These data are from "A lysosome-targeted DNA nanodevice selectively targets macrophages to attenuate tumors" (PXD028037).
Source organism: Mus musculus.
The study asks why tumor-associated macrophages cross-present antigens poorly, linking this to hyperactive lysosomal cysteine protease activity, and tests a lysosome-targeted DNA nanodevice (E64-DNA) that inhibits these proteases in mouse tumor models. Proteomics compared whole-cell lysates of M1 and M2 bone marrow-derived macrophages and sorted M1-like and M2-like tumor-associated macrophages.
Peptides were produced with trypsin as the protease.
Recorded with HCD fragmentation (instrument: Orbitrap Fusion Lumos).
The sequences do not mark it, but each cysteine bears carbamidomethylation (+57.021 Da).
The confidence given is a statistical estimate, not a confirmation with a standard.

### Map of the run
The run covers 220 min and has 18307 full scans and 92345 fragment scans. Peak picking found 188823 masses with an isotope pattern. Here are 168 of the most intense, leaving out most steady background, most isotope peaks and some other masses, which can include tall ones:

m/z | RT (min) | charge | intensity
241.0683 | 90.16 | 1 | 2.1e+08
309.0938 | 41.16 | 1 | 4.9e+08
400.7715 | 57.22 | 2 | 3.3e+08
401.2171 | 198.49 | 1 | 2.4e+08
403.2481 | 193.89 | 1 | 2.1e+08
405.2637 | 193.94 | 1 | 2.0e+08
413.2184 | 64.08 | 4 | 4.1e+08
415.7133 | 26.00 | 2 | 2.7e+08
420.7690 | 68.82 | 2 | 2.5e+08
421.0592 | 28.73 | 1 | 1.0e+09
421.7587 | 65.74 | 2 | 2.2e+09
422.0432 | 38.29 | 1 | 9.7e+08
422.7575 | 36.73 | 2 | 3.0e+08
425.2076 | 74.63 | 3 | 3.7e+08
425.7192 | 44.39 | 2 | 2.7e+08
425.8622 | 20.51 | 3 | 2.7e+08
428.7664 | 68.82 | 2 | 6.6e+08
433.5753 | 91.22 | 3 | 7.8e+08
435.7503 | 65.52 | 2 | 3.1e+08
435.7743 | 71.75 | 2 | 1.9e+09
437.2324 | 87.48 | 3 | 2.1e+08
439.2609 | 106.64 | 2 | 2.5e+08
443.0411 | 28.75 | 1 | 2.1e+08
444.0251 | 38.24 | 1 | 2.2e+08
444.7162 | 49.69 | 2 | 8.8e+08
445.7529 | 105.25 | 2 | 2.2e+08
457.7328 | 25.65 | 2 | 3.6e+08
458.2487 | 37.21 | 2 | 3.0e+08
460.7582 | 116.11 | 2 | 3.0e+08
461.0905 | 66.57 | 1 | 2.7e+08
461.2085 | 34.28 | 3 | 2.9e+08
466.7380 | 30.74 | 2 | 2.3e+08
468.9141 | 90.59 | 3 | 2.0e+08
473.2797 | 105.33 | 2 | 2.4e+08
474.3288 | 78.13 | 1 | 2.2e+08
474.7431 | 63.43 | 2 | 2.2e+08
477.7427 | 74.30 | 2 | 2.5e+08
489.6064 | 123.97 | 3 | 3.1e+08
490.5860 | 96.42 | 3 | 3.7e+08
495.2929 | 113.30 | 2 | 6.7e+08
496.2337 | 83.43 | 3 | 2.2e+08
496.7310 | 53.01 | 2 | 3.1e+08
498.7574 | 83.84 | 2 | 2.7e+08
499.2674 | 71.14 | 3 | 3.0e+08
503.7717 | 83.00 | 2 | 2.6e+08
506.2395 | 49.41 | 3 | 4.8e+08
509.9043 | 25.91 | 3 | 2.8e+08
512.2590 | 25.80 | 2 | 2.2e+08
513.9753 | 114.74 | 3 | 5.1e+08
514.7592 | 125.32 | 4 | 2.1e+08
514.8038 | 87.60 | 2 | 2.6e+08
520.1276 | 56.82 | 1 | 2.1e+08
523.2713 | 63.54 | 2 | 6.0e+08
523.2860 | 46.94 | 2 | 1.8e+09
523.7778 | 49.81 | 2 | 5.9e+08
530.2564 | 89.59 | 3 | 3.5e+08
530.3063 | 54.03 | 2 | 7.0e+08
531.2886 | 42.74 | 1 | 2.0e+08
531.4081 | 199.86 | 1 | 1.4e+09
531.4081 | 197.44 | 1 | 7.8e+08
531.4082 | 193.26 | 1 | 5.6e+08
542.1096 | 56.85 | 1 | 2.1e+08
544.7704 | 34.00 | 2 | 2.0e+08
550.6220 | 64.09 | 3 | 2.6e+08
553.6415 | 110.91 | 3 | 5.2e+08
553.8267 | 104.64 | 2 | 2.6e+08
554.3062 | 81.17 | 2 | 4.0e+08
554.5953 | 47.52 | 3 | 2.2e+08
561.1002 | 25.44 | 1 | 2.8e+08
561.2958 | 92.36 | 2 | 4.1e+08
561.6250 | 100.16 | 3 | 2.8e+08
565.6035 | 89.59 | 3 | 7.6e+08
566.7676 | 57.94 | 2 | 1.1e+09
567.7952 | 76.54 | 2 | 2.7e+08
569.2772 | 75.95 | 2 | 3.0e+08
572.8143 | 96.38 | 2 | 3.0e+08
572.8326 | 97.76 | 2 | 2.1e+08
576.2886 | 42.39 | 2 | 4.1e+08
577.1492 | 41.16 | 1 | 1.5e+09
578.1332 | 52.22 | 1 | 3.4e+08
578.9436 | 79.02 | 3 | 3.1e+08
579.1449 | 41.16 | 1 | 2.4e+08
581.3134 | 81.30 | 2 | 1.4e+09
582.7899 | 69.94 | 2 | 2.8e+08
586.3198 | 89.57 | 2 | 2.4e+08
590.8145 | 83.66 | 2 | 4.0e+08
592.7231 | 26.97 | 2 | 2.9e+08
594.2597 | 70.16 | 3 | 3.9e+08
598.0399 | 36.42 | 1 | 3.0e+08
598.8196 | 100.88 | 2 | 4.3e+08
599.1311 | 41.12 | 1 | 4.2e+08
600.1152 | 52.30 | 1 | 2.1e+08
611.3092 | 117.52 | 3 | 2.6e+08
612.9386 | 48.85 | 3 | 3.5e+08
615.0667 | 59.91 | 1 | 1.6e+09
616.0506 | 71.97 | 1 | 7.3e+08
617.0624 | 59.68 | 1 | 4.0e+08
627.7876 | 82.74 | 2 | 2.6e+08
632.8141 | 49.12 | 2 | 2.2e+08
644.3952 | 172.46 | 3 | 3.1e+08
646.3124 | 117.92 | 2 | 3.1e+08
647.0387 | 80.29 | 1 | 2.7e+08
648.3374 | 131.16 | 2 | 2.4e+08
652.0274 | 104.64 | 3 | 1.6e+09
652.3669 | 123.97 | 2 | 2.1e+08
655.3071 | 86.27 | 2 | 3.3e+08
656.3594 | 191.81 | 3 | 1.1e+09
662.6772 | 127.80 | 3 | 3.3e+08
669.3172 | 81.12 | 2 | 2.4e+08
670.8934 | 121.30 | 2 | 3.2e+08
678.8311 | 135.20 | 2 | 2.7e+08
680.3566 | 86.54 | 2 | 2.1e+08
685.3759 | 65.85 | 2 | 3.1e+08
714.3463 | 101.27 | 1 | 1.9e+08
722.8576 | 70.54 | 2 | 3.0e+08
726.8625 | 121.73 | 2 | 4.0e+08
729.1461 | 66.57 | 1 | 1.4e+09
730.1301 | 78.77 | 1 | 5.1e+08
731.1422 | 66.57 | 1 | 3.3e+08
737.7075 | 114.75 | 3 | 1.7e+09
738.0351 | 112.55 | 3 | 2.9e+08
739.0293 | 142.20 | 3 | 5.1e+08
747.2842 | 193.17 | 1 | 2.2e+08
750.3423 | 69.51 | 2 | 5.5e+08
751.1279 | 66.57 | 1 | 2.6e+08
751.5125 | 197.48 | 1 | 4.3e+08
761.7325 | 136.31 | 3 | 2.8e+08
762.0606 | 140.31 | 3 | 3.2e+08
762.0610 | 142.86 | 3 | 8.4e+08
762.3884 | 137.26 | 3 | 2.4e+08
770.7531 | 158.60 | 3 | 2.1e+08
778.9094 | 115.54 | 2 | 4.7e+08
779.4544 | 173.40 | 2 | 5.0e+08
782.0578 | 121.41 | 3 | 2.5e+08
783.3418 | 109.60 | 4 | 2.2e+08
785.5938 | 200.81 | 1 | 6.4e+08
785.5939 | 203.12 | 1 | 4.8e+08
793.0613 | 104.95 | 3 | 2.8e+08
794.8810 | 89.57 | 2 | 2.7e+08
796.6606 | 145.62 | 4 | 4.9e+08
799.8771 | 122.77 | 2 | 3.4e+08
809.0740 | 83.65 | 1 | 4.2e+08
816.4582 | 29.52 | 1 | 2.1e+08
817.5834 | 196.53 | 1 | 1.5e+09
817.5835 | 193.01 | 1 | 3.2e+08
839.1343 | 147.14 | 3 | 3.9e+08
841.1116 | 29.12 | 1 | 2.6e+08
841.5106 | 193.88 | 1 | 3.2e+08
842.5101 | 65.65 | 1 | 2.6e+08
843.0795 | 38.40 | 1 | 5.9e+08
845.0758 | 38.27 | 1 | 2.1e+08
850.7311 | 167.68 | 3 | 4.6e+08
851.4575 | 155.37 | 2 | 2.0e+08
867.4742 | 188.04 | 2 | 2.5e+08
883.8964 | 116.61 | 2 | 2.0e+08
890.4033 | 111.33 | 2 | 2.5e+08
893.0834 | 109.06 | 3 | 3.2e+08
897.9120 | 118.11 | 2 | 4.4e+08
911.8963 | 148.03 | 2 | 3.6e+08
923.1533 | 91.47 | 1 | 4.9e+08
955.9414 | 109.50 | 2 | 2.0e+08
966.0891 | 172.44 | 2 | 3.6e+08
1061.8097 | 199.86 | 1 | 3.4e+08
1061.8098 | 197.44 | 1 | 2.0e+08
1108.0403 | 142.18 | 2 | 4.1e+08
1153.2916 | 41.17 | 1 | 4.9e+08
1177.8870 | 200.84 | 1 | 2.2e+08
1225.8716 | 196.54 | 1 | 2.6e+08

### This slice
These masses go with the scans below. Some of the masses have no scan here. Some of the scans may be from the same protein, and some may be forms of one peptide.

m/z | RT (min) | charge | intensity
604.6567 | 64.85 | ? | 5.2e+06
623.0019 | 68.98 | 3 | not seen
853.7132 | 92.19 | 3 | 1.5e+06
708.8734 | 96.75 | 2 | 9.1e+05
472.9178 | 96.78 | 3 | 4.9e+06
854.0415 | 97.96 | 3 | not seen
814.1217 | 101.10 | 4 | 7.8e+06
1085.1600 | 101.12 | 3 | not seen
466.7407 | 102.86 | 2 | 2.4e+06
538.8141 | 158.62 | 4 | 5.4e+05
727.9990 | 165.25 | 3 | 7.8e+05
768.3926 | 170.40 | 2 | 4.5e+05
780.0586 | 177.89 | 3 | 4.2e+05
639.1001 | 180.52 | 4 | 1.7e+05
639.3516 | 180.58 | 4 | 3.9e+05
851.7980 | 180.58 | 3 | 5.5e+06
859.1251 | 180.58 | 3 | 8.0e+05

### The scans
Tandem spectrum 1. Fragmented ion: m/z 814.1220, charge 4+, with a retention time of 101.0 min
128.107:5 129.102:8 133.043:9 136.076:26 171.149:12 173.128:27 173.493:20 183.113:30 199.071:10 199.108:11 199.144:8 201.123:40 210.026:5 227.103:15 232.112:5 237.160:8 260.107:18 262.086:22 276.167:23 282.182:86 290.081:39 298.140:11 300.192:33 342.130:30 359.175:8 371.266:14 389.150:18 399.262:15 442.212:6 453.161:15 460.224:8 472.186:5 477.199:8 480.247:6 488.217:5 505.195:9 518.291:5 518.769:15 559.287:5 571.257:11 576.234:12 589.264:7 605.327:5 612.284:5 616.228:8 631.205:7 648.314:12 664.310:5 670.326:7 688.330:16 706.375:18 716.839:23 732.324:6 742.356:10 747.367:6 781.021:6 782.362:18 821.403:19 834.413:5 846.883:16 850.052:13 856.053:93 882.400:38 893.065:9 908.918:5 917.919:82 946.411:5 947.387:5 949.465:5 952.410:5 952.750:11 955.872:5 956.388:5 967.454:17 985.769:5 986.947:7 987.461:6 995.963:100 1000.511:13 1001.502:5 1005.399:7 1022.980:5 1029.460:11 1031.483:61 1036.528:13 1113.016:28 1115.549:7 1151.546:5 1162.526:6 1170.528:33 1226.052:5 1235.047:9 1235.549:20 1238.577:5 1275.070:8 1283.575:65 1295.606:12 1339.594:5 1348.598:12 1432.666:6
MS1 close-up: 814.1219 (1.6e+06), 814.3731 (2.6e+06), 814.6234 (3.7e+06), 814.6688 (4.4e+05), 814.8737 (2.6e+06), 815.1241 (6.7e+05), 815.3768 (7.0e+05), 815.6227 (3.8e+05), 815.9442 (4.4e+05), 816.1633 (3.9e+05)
Peaks accounted for: 276.167 (y2), 518.291 (y4), 605.327 (y5), 706.375 (y6), 821.403 (y7), 1036.528 (y9), 518.769 (y9(2+)), 1151.546 (y10), 1238.577 (y11), 1295.606 (y12), 648.314 (y12(2+)), 1432.666 (y13), 716.839 (y13(2+)), 782.362 (y14(2+)), 846.883 (y15(2+)), 882.400 (y16(2+)), 917.919 (y17(2+)), 612.284 (y17(3+)), 967.454 (y18(2+)), 995.963 (y19(2+)), 664.310 (y19(3+)), 1031.483 (y20(2+)), 1113.016 (y21(2+)), 1170.528 (y22(2+)), 1235.047 (y23(2+)), 1283.575 (y24(2+)), 856.053 (y24(3+)), 952.410 (y26(3+)), 201.123 (b2), 300.192 (b3), 399.262 (b4), 559.287 (b5), 688.330 (b6), 1029.460 (b9), 908.918 (y17-H2O(2+)), 986.947 (y19-H2O(2+)), 987.461 (y19-NH3(2+)), 1022.980 (y20-NH3(2+)), 1226.052 (y23-H2O(2+)), 1275.070 (y24-NH3(2+)), 1339.594 (y25-NH3(2+)), 183.113 (b2-H2O), 282.182 (b3-H2O), 670.326 (b6-H2O), 173.128 (a2), 371.266 (a4), 171.149 (internal VV-CO), 199.108 (internal EP-CO), 199.144 (internal VV), 227.103 (internal EP), 232.112 (internal VC-CO), 260.107 (internal VC), 262.086 (internal CE-CO), 290.081 (internal CE), 342.130 (internal PED), 359.175 (internal VVC), 389.150 (internal VCE), 460.224 (internal TVVC), 488.217 (internal VVCE), 505.195 (internal PEDY), 576.234 (internal PEDYA), 133.043 (Imm-C(cam)), 136.076 (Imm-Y), 952.750 (y26(3+) 13C), 1235.549 (y23(2+) 13C)
ID: VTVVCEPEDYAGVAAEMHGSDSKDTSLETR (secure)

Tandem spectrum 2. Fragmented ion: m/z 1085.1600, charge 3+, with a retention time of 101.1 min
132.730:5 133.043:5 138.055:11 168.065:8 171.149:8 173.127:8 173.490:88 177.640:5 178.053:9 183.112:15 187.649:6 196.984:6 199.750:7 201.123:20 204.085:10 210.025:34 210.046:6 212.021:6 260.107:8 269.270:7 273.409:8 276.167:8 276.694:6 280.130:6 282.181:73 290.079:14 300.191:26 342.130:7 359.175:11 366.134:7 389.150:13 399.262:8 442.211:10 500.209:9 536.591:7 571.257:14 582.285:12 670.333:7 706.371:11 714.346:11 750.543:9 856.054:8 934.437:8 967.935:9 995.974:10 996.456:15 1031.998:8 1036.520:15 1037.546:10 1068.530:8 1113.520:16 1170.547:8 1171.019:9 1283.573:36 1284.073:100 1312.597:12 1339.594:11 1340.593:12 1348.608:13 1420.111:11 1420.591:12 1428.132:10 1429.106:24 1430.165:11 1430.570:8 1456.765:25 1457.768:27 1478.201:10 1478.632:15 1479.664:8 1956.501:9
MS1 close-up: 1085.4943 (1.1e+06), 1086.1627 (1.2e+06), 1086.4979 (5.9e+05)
The same neutral mass as scan 1, at another charge and at about the same time. Recurring here: scan 1's b3, b4, y2, y6, y9, y19(2+), y22(2+) and y24(2+).
Peaks accounted for: 276.167 (y2), 706.371 (y6), 1036.520 (y9), 995.974 (y19(2+)), 1170.547 (y22(2+)), 1283.573 (y24(2+)), 1428.132 (y26(2+)), 201.123 (b2), 300.191 (b3), 399.262 (b4), 1339.594 (y25-NH3(2+)), 183.112 (b2-H2O), 282.181 (b3-H2O), 670.333 (b6-H2O), 173.127 (a2), 342.130 (internal PED), 359.175 (internal VVC), 389.150 (internal VCE), 133.043 (Imm-C(cam)), 1284.073 (y24(2+) 13C)
ID: VTVVCEPEDYAGVAAEMHGSDSKDTSLETR (probable)

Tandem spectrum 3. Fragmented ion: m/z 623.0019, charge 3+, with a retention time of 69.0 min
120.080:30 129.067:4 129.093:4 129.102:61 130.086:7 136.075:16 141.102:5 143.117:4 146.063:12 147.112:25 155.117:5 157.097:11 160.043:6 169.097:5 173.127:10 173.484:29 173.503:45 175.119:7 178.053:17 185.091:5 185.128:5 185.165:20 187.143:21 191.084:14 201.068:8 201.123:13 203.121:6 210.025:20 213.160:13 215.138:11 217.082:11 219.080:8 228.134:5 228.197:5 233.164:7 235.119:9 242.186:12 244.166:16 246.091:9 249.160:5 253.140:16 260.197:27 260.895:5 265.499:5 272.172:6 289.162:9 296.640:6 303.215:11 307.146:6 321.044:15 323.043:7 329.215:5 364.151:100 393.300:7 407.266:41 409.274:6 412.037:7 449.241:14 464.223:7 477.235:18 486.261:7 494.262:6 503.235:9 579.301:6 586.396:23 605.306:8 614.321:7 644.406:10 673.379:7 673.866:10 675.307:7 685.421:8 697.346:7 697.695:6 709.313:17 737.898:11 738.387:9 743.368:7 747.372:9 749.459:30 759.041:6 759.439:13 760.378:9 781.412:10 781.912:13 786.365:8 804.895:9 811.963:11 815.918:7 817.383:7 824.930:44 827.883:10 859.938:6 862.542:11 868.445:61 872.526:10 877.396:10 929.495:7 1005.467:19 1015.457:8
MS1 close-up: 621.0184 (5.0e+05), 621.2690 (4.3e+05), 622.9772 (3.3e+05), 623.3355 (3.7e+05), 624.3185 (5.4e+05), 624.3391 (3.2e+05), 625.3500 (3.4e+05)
Peaks accounted for: 147.112 (y1), 244.166 (y2), 586.396 (y5), 749.459 (y6), 862.542 (y7), 246.091 (b2), 709.313 (b6), 877.396 (b8), 1005.467 (b9), 503.235 (b9(2+)), 129.102 (y1-H2O), 130.086 (y1-NH3), 136.075 (Imm-Y)
ID: MNPHQTPAQLYTLKPK (probable)

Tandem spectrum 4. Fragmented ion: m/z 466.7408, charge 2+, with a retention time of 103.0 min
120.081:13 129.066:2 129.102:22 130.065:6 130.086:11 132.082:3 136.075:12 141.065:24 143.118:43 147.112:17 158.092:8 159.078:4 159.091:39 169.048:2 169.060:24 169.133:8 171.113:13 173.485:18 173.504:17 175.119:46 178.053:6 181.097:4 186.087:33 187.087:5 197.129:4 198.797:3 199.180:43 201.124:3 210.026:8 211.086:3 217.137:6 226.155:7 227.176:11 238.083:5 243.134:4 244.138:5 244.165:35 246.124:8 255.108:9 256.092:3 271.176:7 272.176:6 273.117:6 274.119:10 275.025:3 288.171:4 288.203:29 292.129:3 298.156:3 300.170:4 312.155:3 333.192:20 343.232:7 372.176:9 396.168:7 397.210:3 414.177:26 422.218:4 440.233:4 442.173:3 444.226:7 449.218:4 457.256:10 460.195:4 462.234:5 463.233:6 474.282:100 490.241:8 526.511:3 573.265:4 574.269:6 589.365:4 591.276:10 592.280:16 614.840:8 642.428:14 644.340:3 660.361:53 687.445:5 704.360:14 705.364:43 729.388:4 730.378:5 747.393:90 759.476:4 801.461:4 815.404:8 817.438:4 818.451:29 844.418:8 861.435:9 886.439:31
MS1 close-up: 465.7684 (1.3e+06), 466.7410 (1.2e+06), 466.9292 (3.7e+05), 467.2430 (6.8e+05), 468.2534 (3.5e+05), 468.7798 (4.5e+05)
Peaks accounted for: 175.119 (y1), 288.203 (y2), 474.282 (y3), 660.361 (y4), 747.393 (y5), 861.435 (y6), 186.087 (b2), 273.117 (b3), 271.176 (y2-NH3), 457.256 (y3-NH3), 729.388 (y5-H2O), 422.218 (y6-H2O(2+)), 169.060 (b2-NH3), 255.108 (b3-H2O), 256.092 (b3-NH3), 442.173 (b4-NH3), 158.092 (a2), 246.124 (internal SW-CO), 272.176 (internal WL-CO), 274.119 (internal SW), 300.170 (internal WL), 460.195 (internal SWW), 159.091 (Imm-W)
ID: ANSWWLR (secure)

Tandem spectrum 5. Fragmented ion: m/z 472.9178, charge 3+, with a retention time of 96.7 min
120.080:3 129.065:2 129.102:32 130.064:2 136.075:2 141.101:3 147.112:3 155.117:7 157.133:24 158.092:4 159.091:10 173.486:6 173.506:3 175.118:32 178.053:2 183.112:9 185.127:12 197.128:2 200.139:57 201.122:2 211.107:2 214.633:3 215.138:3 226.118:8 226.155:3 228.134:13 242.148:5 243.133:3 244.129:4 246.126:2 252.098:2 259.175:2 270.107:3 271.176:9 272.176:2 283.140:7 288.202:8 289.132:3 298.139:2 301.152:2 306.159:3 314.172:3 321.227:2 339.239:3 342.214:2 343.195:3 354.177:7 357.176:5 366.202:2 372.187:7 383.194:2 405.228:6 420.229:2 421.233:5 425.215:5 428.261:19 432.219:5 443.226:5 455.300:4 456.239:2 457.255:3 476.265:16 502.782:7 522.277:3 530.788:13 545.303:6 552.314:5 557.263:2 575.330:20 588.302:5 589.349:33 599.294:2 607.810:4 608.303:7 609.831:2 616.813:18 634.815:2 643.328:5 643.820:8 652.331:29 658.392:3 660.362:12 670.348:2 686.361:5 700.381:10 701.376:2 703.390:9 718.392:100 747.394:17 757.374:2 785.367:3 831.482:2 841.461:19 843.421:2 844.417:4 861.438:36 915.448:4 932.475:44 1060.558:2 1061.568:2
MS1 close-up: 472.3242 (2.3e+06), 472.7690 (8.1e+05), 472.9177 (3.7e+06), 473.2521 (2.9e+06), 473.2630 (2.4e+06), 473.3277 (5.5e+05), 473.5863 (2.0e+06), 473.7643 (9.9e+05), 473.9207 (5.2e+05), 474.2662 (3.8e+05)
Compared with scan 4, this peptide measures about 484.26 Da heavier. Shared peaks include that scan's y1, y2, y4, y5 and y6. Shifted by that mass: that scan's b2 to 670.348 (b7 here), b3 to 757.374 (b8 here).
Peaks accounted for: 175.118 (y1), 288.202 (y2), 660.362 (y4), 747.394 (y5), 861.438 (y6), 932.475 (y7), 1060.558 (y8), 530.788 (y8(2+)), 588.302 (y9(2+)), 616.813 (y10(2+)), 652.331 (y11(2+)), 185.127 (b2), 242.148 (b3), 357.176 (b4), 670.348 (b7), 757.374 (b8), 158.092 (y1-NH3), 271.176 (y2-NH3), 457.255 (y3-NH3), 643.328 (y4-NH3), 843.421 (y6-H2O), 844.417 (y6-NH3), 915.448 (y7-NH3), 522.277 (y8-NH3(2+)), 607.810 (y10-H2O(2+)), 608.303 (y10-NH3(2+)), 643.820 (y11-NH3(2+)), 157.133 (a2), 301.152 (internal GDK), 372.187 (internal AGDK), 159.091 (Imm-W), 1061.568 (y8 13C)
ID: LAGDKANSWWLR (secure)
Probable co-eluting peptide: NIELAVMR [z=2] - 228.134 (b2), 306.159 (y2), 405.228 (y3), 476.265 (y4), 589.349 (y5), 718.392 (y6)

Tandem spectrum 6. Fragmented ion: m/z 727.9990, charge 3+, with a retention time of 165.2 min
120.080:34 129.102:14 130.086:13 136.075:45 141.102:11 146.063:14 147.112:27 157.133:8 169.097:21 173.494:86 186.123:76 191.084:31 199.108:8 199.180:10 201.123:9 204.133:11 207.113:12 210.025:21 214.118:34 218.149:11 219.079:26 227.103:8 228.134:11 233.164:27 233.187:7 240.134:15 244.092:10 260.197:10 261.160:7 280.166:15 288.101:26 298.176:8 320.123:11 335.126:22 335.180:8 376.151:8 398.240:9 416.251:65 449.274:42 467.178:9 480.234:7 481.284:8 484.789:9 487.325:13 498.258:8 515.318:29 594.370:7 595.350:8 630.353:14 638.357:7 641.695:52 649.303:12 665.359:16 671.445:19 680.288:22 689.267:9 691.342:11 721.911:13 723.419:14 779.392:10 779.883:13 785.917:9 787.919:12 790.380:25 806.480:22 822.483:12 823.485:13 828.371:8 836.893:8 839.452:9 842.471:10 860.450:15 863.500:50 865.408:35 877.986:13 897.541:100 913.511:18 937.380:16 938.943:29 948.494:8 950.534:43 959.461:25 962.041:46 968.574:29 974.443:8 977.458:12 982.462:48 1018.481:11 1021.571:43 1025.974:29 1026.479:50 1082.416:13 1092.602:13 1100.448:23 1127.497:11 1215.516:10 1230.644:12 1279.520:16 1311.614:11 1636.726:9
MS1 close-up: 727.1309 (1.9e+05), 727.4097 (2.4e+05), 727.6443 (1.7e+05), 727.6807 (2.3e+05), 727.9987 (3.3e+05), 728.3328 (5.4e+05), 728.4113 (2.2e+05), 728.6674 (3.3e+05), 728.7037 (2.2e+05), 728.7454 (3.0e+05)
Peaks accounted for: 147.112 (y1), 218.149 (y2), 416.251 (y4), 515.318 (y5), 630.353 (y6), 790.380 (y7), 1127.497 (y10), 1311.614 (y12), 779.392 (y14(2+)), 836.893 (y15(2+)), 865.408 (y16(2+)), 938.943 (y17(2+)), 982.462 (y18(2+)), 1025.974 (y19(2+)), 219.079 (b2), 1279.520 (b12), 129.102 (y1-H2O), 130.086 (y1-NH3), 201.123 (y2-NH3), 398.240 (y4-H2O), 828.371 (y15-NH3(2+)), 288.101 (b3-H2O), 191.084 (a2), 280.166 (internal VPT-H2O), 298.176 (internal VPT), 320.123 (internal FGD), 120.080 (Imm-F), 1026.479 (y19(2+) 13C)
ID: MSSFGDFVALSDICDVPTAK with a sodium ion in place of a proton (+21.982 Da); the site is not settled (probable)

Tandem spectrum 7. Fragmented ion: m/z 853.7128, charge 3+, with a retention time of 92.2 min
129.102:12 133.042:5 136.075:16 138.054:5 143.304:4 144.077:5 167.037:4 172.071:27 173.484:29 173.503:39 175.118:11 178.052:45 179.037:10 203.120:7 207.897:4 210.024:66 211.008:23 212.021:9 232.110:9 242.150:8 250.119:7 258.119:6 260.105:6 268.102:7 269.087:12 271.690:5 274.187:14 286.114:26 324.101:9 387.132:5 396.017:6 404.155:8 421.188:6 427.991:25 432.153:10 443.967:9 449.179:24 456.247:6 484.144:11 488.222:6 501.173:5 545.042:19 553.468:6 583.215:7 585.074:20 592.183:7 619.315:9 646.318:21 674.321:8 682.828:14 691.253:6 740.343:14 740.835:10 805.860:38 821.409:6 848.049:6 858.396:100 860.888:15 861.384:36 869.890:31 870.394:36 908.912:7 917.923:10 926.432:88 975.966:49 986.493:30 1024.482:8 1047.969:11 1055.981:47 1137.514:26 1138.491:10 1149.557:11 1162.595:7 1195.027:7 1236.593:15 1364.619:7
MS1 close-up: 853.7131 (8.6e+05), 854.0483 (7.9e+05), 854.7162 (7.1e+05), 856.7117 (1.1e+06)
Peaks accounted for: 175.118 (y1), 274.187 (y2), 646.318 (y5), 858.396 (y7), 986.493 (y8), 1149.557 (y9), 1236.593 (y10), 682.828 (y11(2+)), 740.343 (y12(2+)), 805.860 (y13(2+)), 869.890 (y14(2+)), 926.432 (y15(2+)), 975.966 (y16(2+)), 1055.981 (y17(2+)), 1137.514 (y18(2+)), 172.071 (b2), 286.114 (b3), 449.179 (b4), 421.188 (y7-NH3(2+)), 674.321 (y11-NH3(2+)), 860.888 (y14-H2O(2+)), 861.384 (y14-NH3(2+)), 917.923 (y15-NH3(2+)), 268.102 (b3-H2O), 269.087 (b3-NH3), 432.153 (b4-NH3), 592.183 (b5-NH3), 691.253 (b6-NH3), 144.077 (a2), 258.119 (a3), 232.110 (internal CV-CO), 242.150 (internal LQ), 260.105 (internal CV), 324.101 (internal YC), 133.042 (Imm-C(cam)), 136.075 (Imm-Y), 870.394 (y14(2+) 13C)
ID: NGNYCVLQMDQSYKPDENEVR (secure)

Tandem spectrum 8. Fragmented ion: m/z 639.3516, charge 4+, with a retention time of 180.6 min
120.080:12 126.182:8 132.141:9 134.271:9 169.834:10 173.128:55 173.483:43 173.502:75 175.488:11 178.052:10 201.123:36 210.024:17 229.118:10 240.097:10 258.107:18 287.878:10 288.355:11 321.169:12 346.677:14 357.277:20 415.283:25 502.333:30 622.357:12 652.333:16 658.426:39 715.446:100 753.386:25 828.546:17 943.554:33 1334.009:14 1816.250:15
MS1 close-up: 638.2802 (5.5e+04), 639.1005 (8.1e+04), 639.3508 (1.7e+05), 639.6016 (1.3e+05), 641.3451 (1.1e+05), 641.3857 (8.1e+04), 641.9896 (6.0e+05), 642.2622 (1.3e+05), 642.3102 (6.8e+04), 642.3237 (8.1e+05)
Peaks accounted for: 502.333 (y4), 658.426 (y6), 715.446 (y7), 943.554 (y9), 201.123 (b2), 652.333 (b7-H2O), 753.386 (b8-H2O), 173.128 (a2), 229.118 (internal VE), 240.097 (internal EQ-H2O), 258.107 (internal EQ)
ID: TVASPDVTVEAAVEQIDIGGVTLLR as its M+1 isotope (probable)

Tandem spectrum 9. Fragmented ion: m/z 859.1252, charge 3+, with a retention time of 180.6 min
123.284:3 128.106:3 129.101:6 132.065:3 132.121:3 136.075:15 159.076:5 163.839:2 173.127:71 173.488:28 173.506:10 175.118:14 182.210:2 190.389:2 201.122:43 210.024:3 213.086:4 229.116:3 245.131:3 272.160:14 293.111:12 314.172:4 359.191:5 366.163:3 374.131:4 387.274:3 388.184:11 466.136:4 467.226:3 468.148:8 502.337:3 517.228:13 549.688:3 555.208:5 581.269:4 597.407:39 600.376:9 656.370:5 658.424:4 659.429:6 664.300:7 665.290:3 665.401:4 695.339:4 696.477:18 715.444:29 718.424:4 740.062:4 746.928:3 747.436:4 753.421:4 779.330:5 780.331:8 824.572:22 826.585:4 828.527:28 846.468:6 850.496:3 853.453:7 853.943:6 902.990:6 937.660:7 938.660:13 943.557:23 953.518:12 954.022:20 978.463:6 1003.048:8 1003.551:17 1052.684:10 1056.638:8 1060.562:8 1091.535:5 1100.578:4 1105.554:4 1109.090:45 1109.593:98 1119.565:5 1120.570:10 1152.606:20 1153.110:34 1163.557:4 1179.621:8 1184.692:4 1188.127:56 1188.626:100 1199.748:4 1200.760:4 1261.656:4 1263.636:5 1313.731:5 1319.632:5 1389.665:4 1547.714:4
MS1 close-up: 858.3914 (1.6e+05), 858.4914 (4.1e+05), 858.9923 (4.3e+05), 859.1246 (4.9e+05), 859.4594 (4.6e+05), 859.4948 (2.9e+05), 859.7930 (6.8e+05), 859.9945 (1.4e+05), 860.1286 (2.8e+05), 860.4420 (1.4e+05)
Peaks accounted for: 175.118 (y1), 502.337 (y4), 658.424 (y6), 715.444 (y7), 828.527 (y8), 943.557 (y9), 1056.638 (y10), 1184.692 (y11), 1313.731 (y12), 853.453 (y16(2+)), 902.990 (y17(2+)), 953.518 (y18(2+)), 1003.048 (y19(2+)), 1060.562 (y20(2+)), 1109.090 (y21(2+)), 1152.606 (y22(2+)), 1188.127 (y23(2+)), 201.122 (b2), 272.160 (b3), 359.191 (b4), 1163.557 (b12), 1100.578 (y21-NH3(2+)), 1179.621 (y23-NH3(2+)), 173.127 (a2), 954.022 (y18(2+) 13C), 1003.551 (y19(2+) 13C), 1109.593 (y21(2+) 13C), 1153.110 (y22(2+) 13C), 1188.626 (y23(2+) 13C)
ID: TVASPDVTVEAAVEQIDIGGVTLLR plus a sodium ion in place of a proton (+21.982 Da), site not determined (probable)

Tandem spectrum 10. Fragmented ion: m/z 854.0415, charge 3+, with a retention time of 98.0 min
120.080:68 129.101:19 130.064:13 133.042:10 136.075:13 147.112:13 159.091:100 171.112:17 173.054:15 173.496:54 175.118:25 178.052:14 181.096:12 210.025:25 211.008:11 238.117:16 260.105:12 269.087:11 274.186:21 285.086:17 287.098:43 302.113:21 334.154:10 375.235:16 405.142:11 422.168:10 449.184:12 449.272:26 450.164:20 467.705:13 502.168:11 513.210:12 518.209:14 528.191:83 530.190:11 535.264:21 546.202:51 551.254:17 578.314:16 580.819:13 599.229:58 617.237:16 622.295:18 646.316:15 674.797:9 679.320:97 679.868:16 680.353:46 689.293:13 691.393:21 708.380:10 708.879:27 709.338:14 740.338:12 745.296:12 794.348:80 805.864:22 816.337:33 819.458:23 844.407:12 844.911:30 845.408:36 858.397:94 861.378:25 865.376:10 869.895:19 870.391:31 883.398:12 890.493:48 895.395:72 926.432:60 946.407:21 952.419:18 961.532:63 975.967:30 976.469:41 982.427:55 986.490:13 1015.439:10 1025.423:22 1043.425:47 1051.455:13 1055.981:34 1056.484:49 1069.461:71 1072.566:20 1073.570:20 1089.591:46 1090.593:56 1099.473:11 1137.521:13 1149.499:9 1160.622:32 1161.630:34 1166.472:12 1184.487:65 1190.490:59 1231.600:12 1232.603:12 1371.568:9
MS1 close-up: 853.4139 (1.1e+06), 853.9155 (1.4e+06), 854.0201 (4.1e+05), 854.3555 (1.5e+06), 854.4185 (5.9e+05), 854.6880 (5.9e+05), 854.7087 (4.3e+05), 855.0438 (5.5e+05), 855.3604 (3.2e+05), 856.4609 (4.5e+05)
Relative to scan 7, the neutral mass is about 0.99 Da heavier. The peaks in common include scan 7's y8, y12(2+), y13(2+), y14(2+), y15(2+), y16(2+), y17(2+) and y18(2+). Shifted by that mass: that scan's b2 to 173.054, b3 to 287.098, b4 to 450.164.
Peaks accounted for: 175.118 (y1), 274.186 (y2), 646.316 (y5), 858.397 (y7), 986.490 (y8), 740.338 (y12(2+)), 805.864 (y13(2+)), 869.895 (y14(2+)), 926.432 (y15(2+)), 975.967 (y16(2+)), 1055.981 (y17(2+)), 1137.521 (y18(2+)), 173.054 (b2), 287.098 (b3), 450.164 (b4), 861.378 (y14-NH3(2+)), 269.087 (b3-H2O), 1184.487 (b20-H2O(2+)), 422.168 (a4), 133.042 (Imm-C(cam)), 136.075 (Imm-Y), 870.391 (y14(2+) 13C), 976.469 (y16(2+) 13C), 1056.484 (y17(2+) 13C)
ID: N[Deamidated]GNYCVLQMDQSYKPDENEVR (probable)

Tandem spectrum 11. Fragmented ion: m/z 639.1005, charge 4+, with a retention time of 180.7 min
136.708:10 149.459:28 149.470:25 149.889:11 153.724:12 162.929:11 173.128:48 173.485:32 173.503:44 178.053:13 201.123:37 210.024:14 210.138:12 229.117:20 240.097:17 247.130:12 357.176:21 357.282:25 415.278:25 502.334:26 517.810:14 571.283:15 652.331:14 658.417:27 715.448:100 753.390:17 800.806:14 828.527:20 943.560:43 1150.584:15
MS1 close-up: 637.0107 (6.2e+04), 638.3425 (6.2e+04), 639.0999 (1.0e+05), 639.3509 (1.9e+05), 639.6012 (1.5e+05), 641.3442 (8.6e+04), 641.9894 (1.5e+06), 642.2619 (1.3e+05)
Against scan 9, this peptide measures about 21.98 Da lighter. The peaks in common include scan 9's b2, y4, y6, y7, y8 and y9.
Peaks accounted for: 502.334 (y4), 658.417 (y6), 715.448 (y7), 828.527 (y8), 943.560 (y9), 201.123 (b2), 571.283 (b6), 652.331 (b7-H2O), 753.390 (b8-H2O), 173.128 (a2), 229.117 (internal VE), 357.176 (internal VEQ)
ID: TVASPDVTVEAAVEQIDIGGVTLLR (probable)

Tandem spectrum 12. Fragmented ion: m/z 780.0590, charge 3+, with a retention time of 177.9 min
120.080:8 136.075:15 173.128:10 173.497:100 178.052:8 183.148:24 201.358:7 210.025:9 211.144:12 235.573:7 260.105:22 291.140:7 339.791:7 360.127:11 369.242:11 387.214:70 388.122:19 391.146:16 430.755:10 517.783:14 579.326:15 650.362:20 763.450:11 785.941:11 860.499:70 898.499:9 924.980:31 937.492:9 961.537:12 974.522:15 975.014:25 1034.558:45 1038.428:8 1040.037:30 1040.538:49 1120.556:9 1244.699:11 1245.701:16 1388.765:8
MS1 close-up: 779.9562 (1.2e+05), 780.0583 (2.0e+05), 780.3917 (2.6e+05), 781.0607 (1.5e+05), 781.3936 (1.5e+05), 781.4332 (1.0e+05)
Peaks accounted for: 579.326 (y5), 650.362 (y6), 763.450 (y7), 860.499 (y8), 430.755 (y8(2+)), 961.537 (y9), 924.980 (y16(2+)), 974.522 (y17(2+)), 1040.037 (y18(2+)), 260.105 (b2), 391.146 (b3), 136.075 (Imm-Y), 1040.538 (y18(2+) 13C)
ID: VCMVYDLYPTLTPLAVAYAR with a sodium ion in place of a proton (+21.982 Da); the site is not settled (uncertain)

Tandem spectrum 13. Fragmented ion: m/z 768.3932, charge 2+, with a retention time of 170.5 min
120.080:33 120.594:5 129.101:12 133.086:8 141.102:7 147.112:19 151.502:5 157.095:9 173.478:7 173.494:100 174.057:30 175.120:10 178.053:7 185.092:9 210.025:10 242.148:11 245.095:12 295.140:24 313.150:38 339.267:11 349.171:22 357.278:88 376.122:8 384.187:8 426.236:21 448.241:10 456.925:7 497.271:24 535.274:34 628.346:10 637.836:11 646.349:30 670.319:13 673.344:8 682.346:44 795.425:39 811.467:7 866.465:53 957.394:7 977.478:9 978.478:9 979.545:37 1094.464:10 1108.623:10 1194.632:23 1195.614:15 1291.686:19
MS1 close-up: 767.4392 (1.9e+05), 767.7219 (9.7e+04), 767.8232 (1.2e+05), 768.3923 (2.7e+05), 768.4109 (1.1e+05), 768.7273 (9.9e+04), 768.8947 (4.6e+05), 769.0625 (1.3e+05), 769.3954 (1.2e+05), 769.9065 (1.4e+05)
Peaks accounted for: 147.112 (y1), 349.171 (y3), 448.241 (y4), 535.274 (y5), 682.346 (y6), 795.425 (y7), 866.465 (y8), 979.545 (y9), 1194.632 (y11), 1291.686 (y12), 646.349 (y12(2+)), 174.057 (b1), 245.095 (b2), 670.319 (b6), 129.101 (y1-H2O), 637.836 (y12-NH3(2+)), 673.344 (y13-NH3(2+)), 157.095 (internal PS-CO), 185.092 (internal PS), 242.148 (internal QL), 295.140 (internal PSQ-H2O), 313.150 (internal PSQ), 384.187 (internal APSQ), 426.236 (internal PSQL), 497.271 (internal PSQLA), 120.080 (Imm-F)
ID: [Acetyl]-MAPSQLALFSVSDK (secure)

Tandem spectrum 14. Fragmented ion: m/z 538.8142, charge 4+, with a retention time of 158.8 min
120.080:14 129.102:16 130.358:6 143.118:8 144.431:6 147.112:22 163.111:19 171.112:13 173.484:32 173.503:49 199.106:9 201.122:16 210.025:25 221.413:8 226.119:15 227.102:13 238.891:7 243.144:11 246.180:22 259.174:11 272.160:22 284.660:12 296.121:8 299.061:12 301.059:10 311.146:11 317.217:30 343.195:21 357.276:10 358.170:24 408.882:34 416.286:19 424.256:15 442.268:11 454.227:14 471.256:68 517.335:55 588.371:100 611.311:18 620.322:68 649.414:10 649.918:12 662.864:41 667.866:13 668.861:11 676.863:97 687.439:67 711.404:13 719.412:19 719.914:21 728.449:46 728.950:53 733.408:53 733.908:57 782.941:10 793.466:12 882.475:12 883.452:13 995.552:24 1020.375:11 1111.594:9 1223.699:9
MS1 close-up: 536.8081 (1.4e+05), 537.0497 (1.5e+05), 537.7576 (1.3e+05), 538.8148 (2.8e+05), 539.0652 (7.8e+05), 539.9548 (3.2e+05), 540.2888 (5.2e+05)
Peaks accounted for: 147.112 (y1), 246.180 (y2), 317.217 (y3), 416.286 (y4), 517.335 (y5), 259.174 (y5(2+)), 588.371 (y6), 687.439 (y7), 649.414 (y12(2+)), 728.449 (y14(2+)), 243.144 (b2), 358.170 (b3), 471.256 (b4), 284.660 (b5(2+)), 620.322 (b11(2+)), 676.863 (b12(2+)), 733.408 (b13(2+)), 782.941 (b14(2+)), 129.102 (y1-H2O), 226.119 (b2-NH3), 454.227 (b4-NH3), 611.311 (b11-H2O(2+)), 667.866 (b12-H2O(2+)), 143.118 (internal VA-CO), 171.112 (internal VA), 199.106 (internal PE-CO), 201.122 (internal TV), 227.102 (internal PE), 272.160 (internal SAL), 343.195 (internal ATVA), 649.918 (y12(2+) 13C), 728.950 (y14(2+) 13C), 733.908 (b13(2+) 13C)
ID: NKDLPESALRDLIVATVAVK (secure)

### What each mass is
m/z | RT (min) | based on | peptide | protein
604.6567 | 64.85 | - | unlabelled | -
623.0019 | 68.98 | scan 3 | MNPHQTPAQLYTLKPK | Atic
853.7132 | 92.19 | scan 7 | NGNYCVLQMDQSYKPDENEVR | Atic
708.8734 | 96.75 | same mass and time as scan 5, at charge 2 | LAGDKANSWWLR | Atic
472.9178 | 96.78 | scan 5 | LAGDKANSWWLR | Atic
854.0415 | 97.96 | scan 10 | N[Deamidated]GNYCVLQMDQSYKPDENEVR | Atic
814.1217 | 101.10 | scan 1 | VTVVCEPEDYAGVAAEMHGSDSKDTSLETR | Atic
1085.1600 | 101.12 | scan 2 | VTVVCEPEDYAGVAAEMHGSDSKDTSLETR | Atic
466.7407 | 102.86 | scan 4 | ANSWWLR | Atic
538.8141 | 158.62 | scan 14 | NKDLPESALRDLIVATVAVK | Atic
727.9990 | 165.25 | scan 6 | MSSFGDFVALSDICDVPTAK, carrying a sodium ion in place of a proton (+21.982 Da) at an undetermined site | Atic
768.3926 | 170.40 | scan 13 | [Acetyl]-MAPSQLALFSVSDK | Atic
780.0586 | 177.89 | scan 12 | VCMVYDLYPTLTPLAVAYAR with a sodium ion in place of a proton (+21.982 Da); the site is not settled (only a guess) | Atic, if the peptide is right
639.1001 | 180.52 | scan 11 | TVASPDVTVEAAVEQIDIGGVTLLR | Atic
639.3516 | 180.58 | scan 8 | TVASPDVTVEAAVEQIDIGGVTLLR as its M+1 isotope | Atic
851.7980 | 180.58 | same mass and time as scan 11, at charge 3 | TVASPDVTVEAAVEQIDIGGVTLLR | Atic
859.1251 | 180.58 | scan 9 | TVASPDVTVEAAVEQIDIGGVTLLR plus a sodium ion in place of a proton (+21.982 Da), site not determined | Atic

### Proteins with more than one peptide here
- Scans 1, 2, 3, 4, 5, 6, 7, 8, 9, 10, 11, 13 and 14: 9 peptides of Bifunctional purine biosynthesis protein ATIC (Atic, Q9CWJ9). These scans cover residues 1-14, 109-133, 142-171, 210-225, 312-331, 359-379, 407-426 and 457-468 of its 592 residues. Scan 12 may belong here too.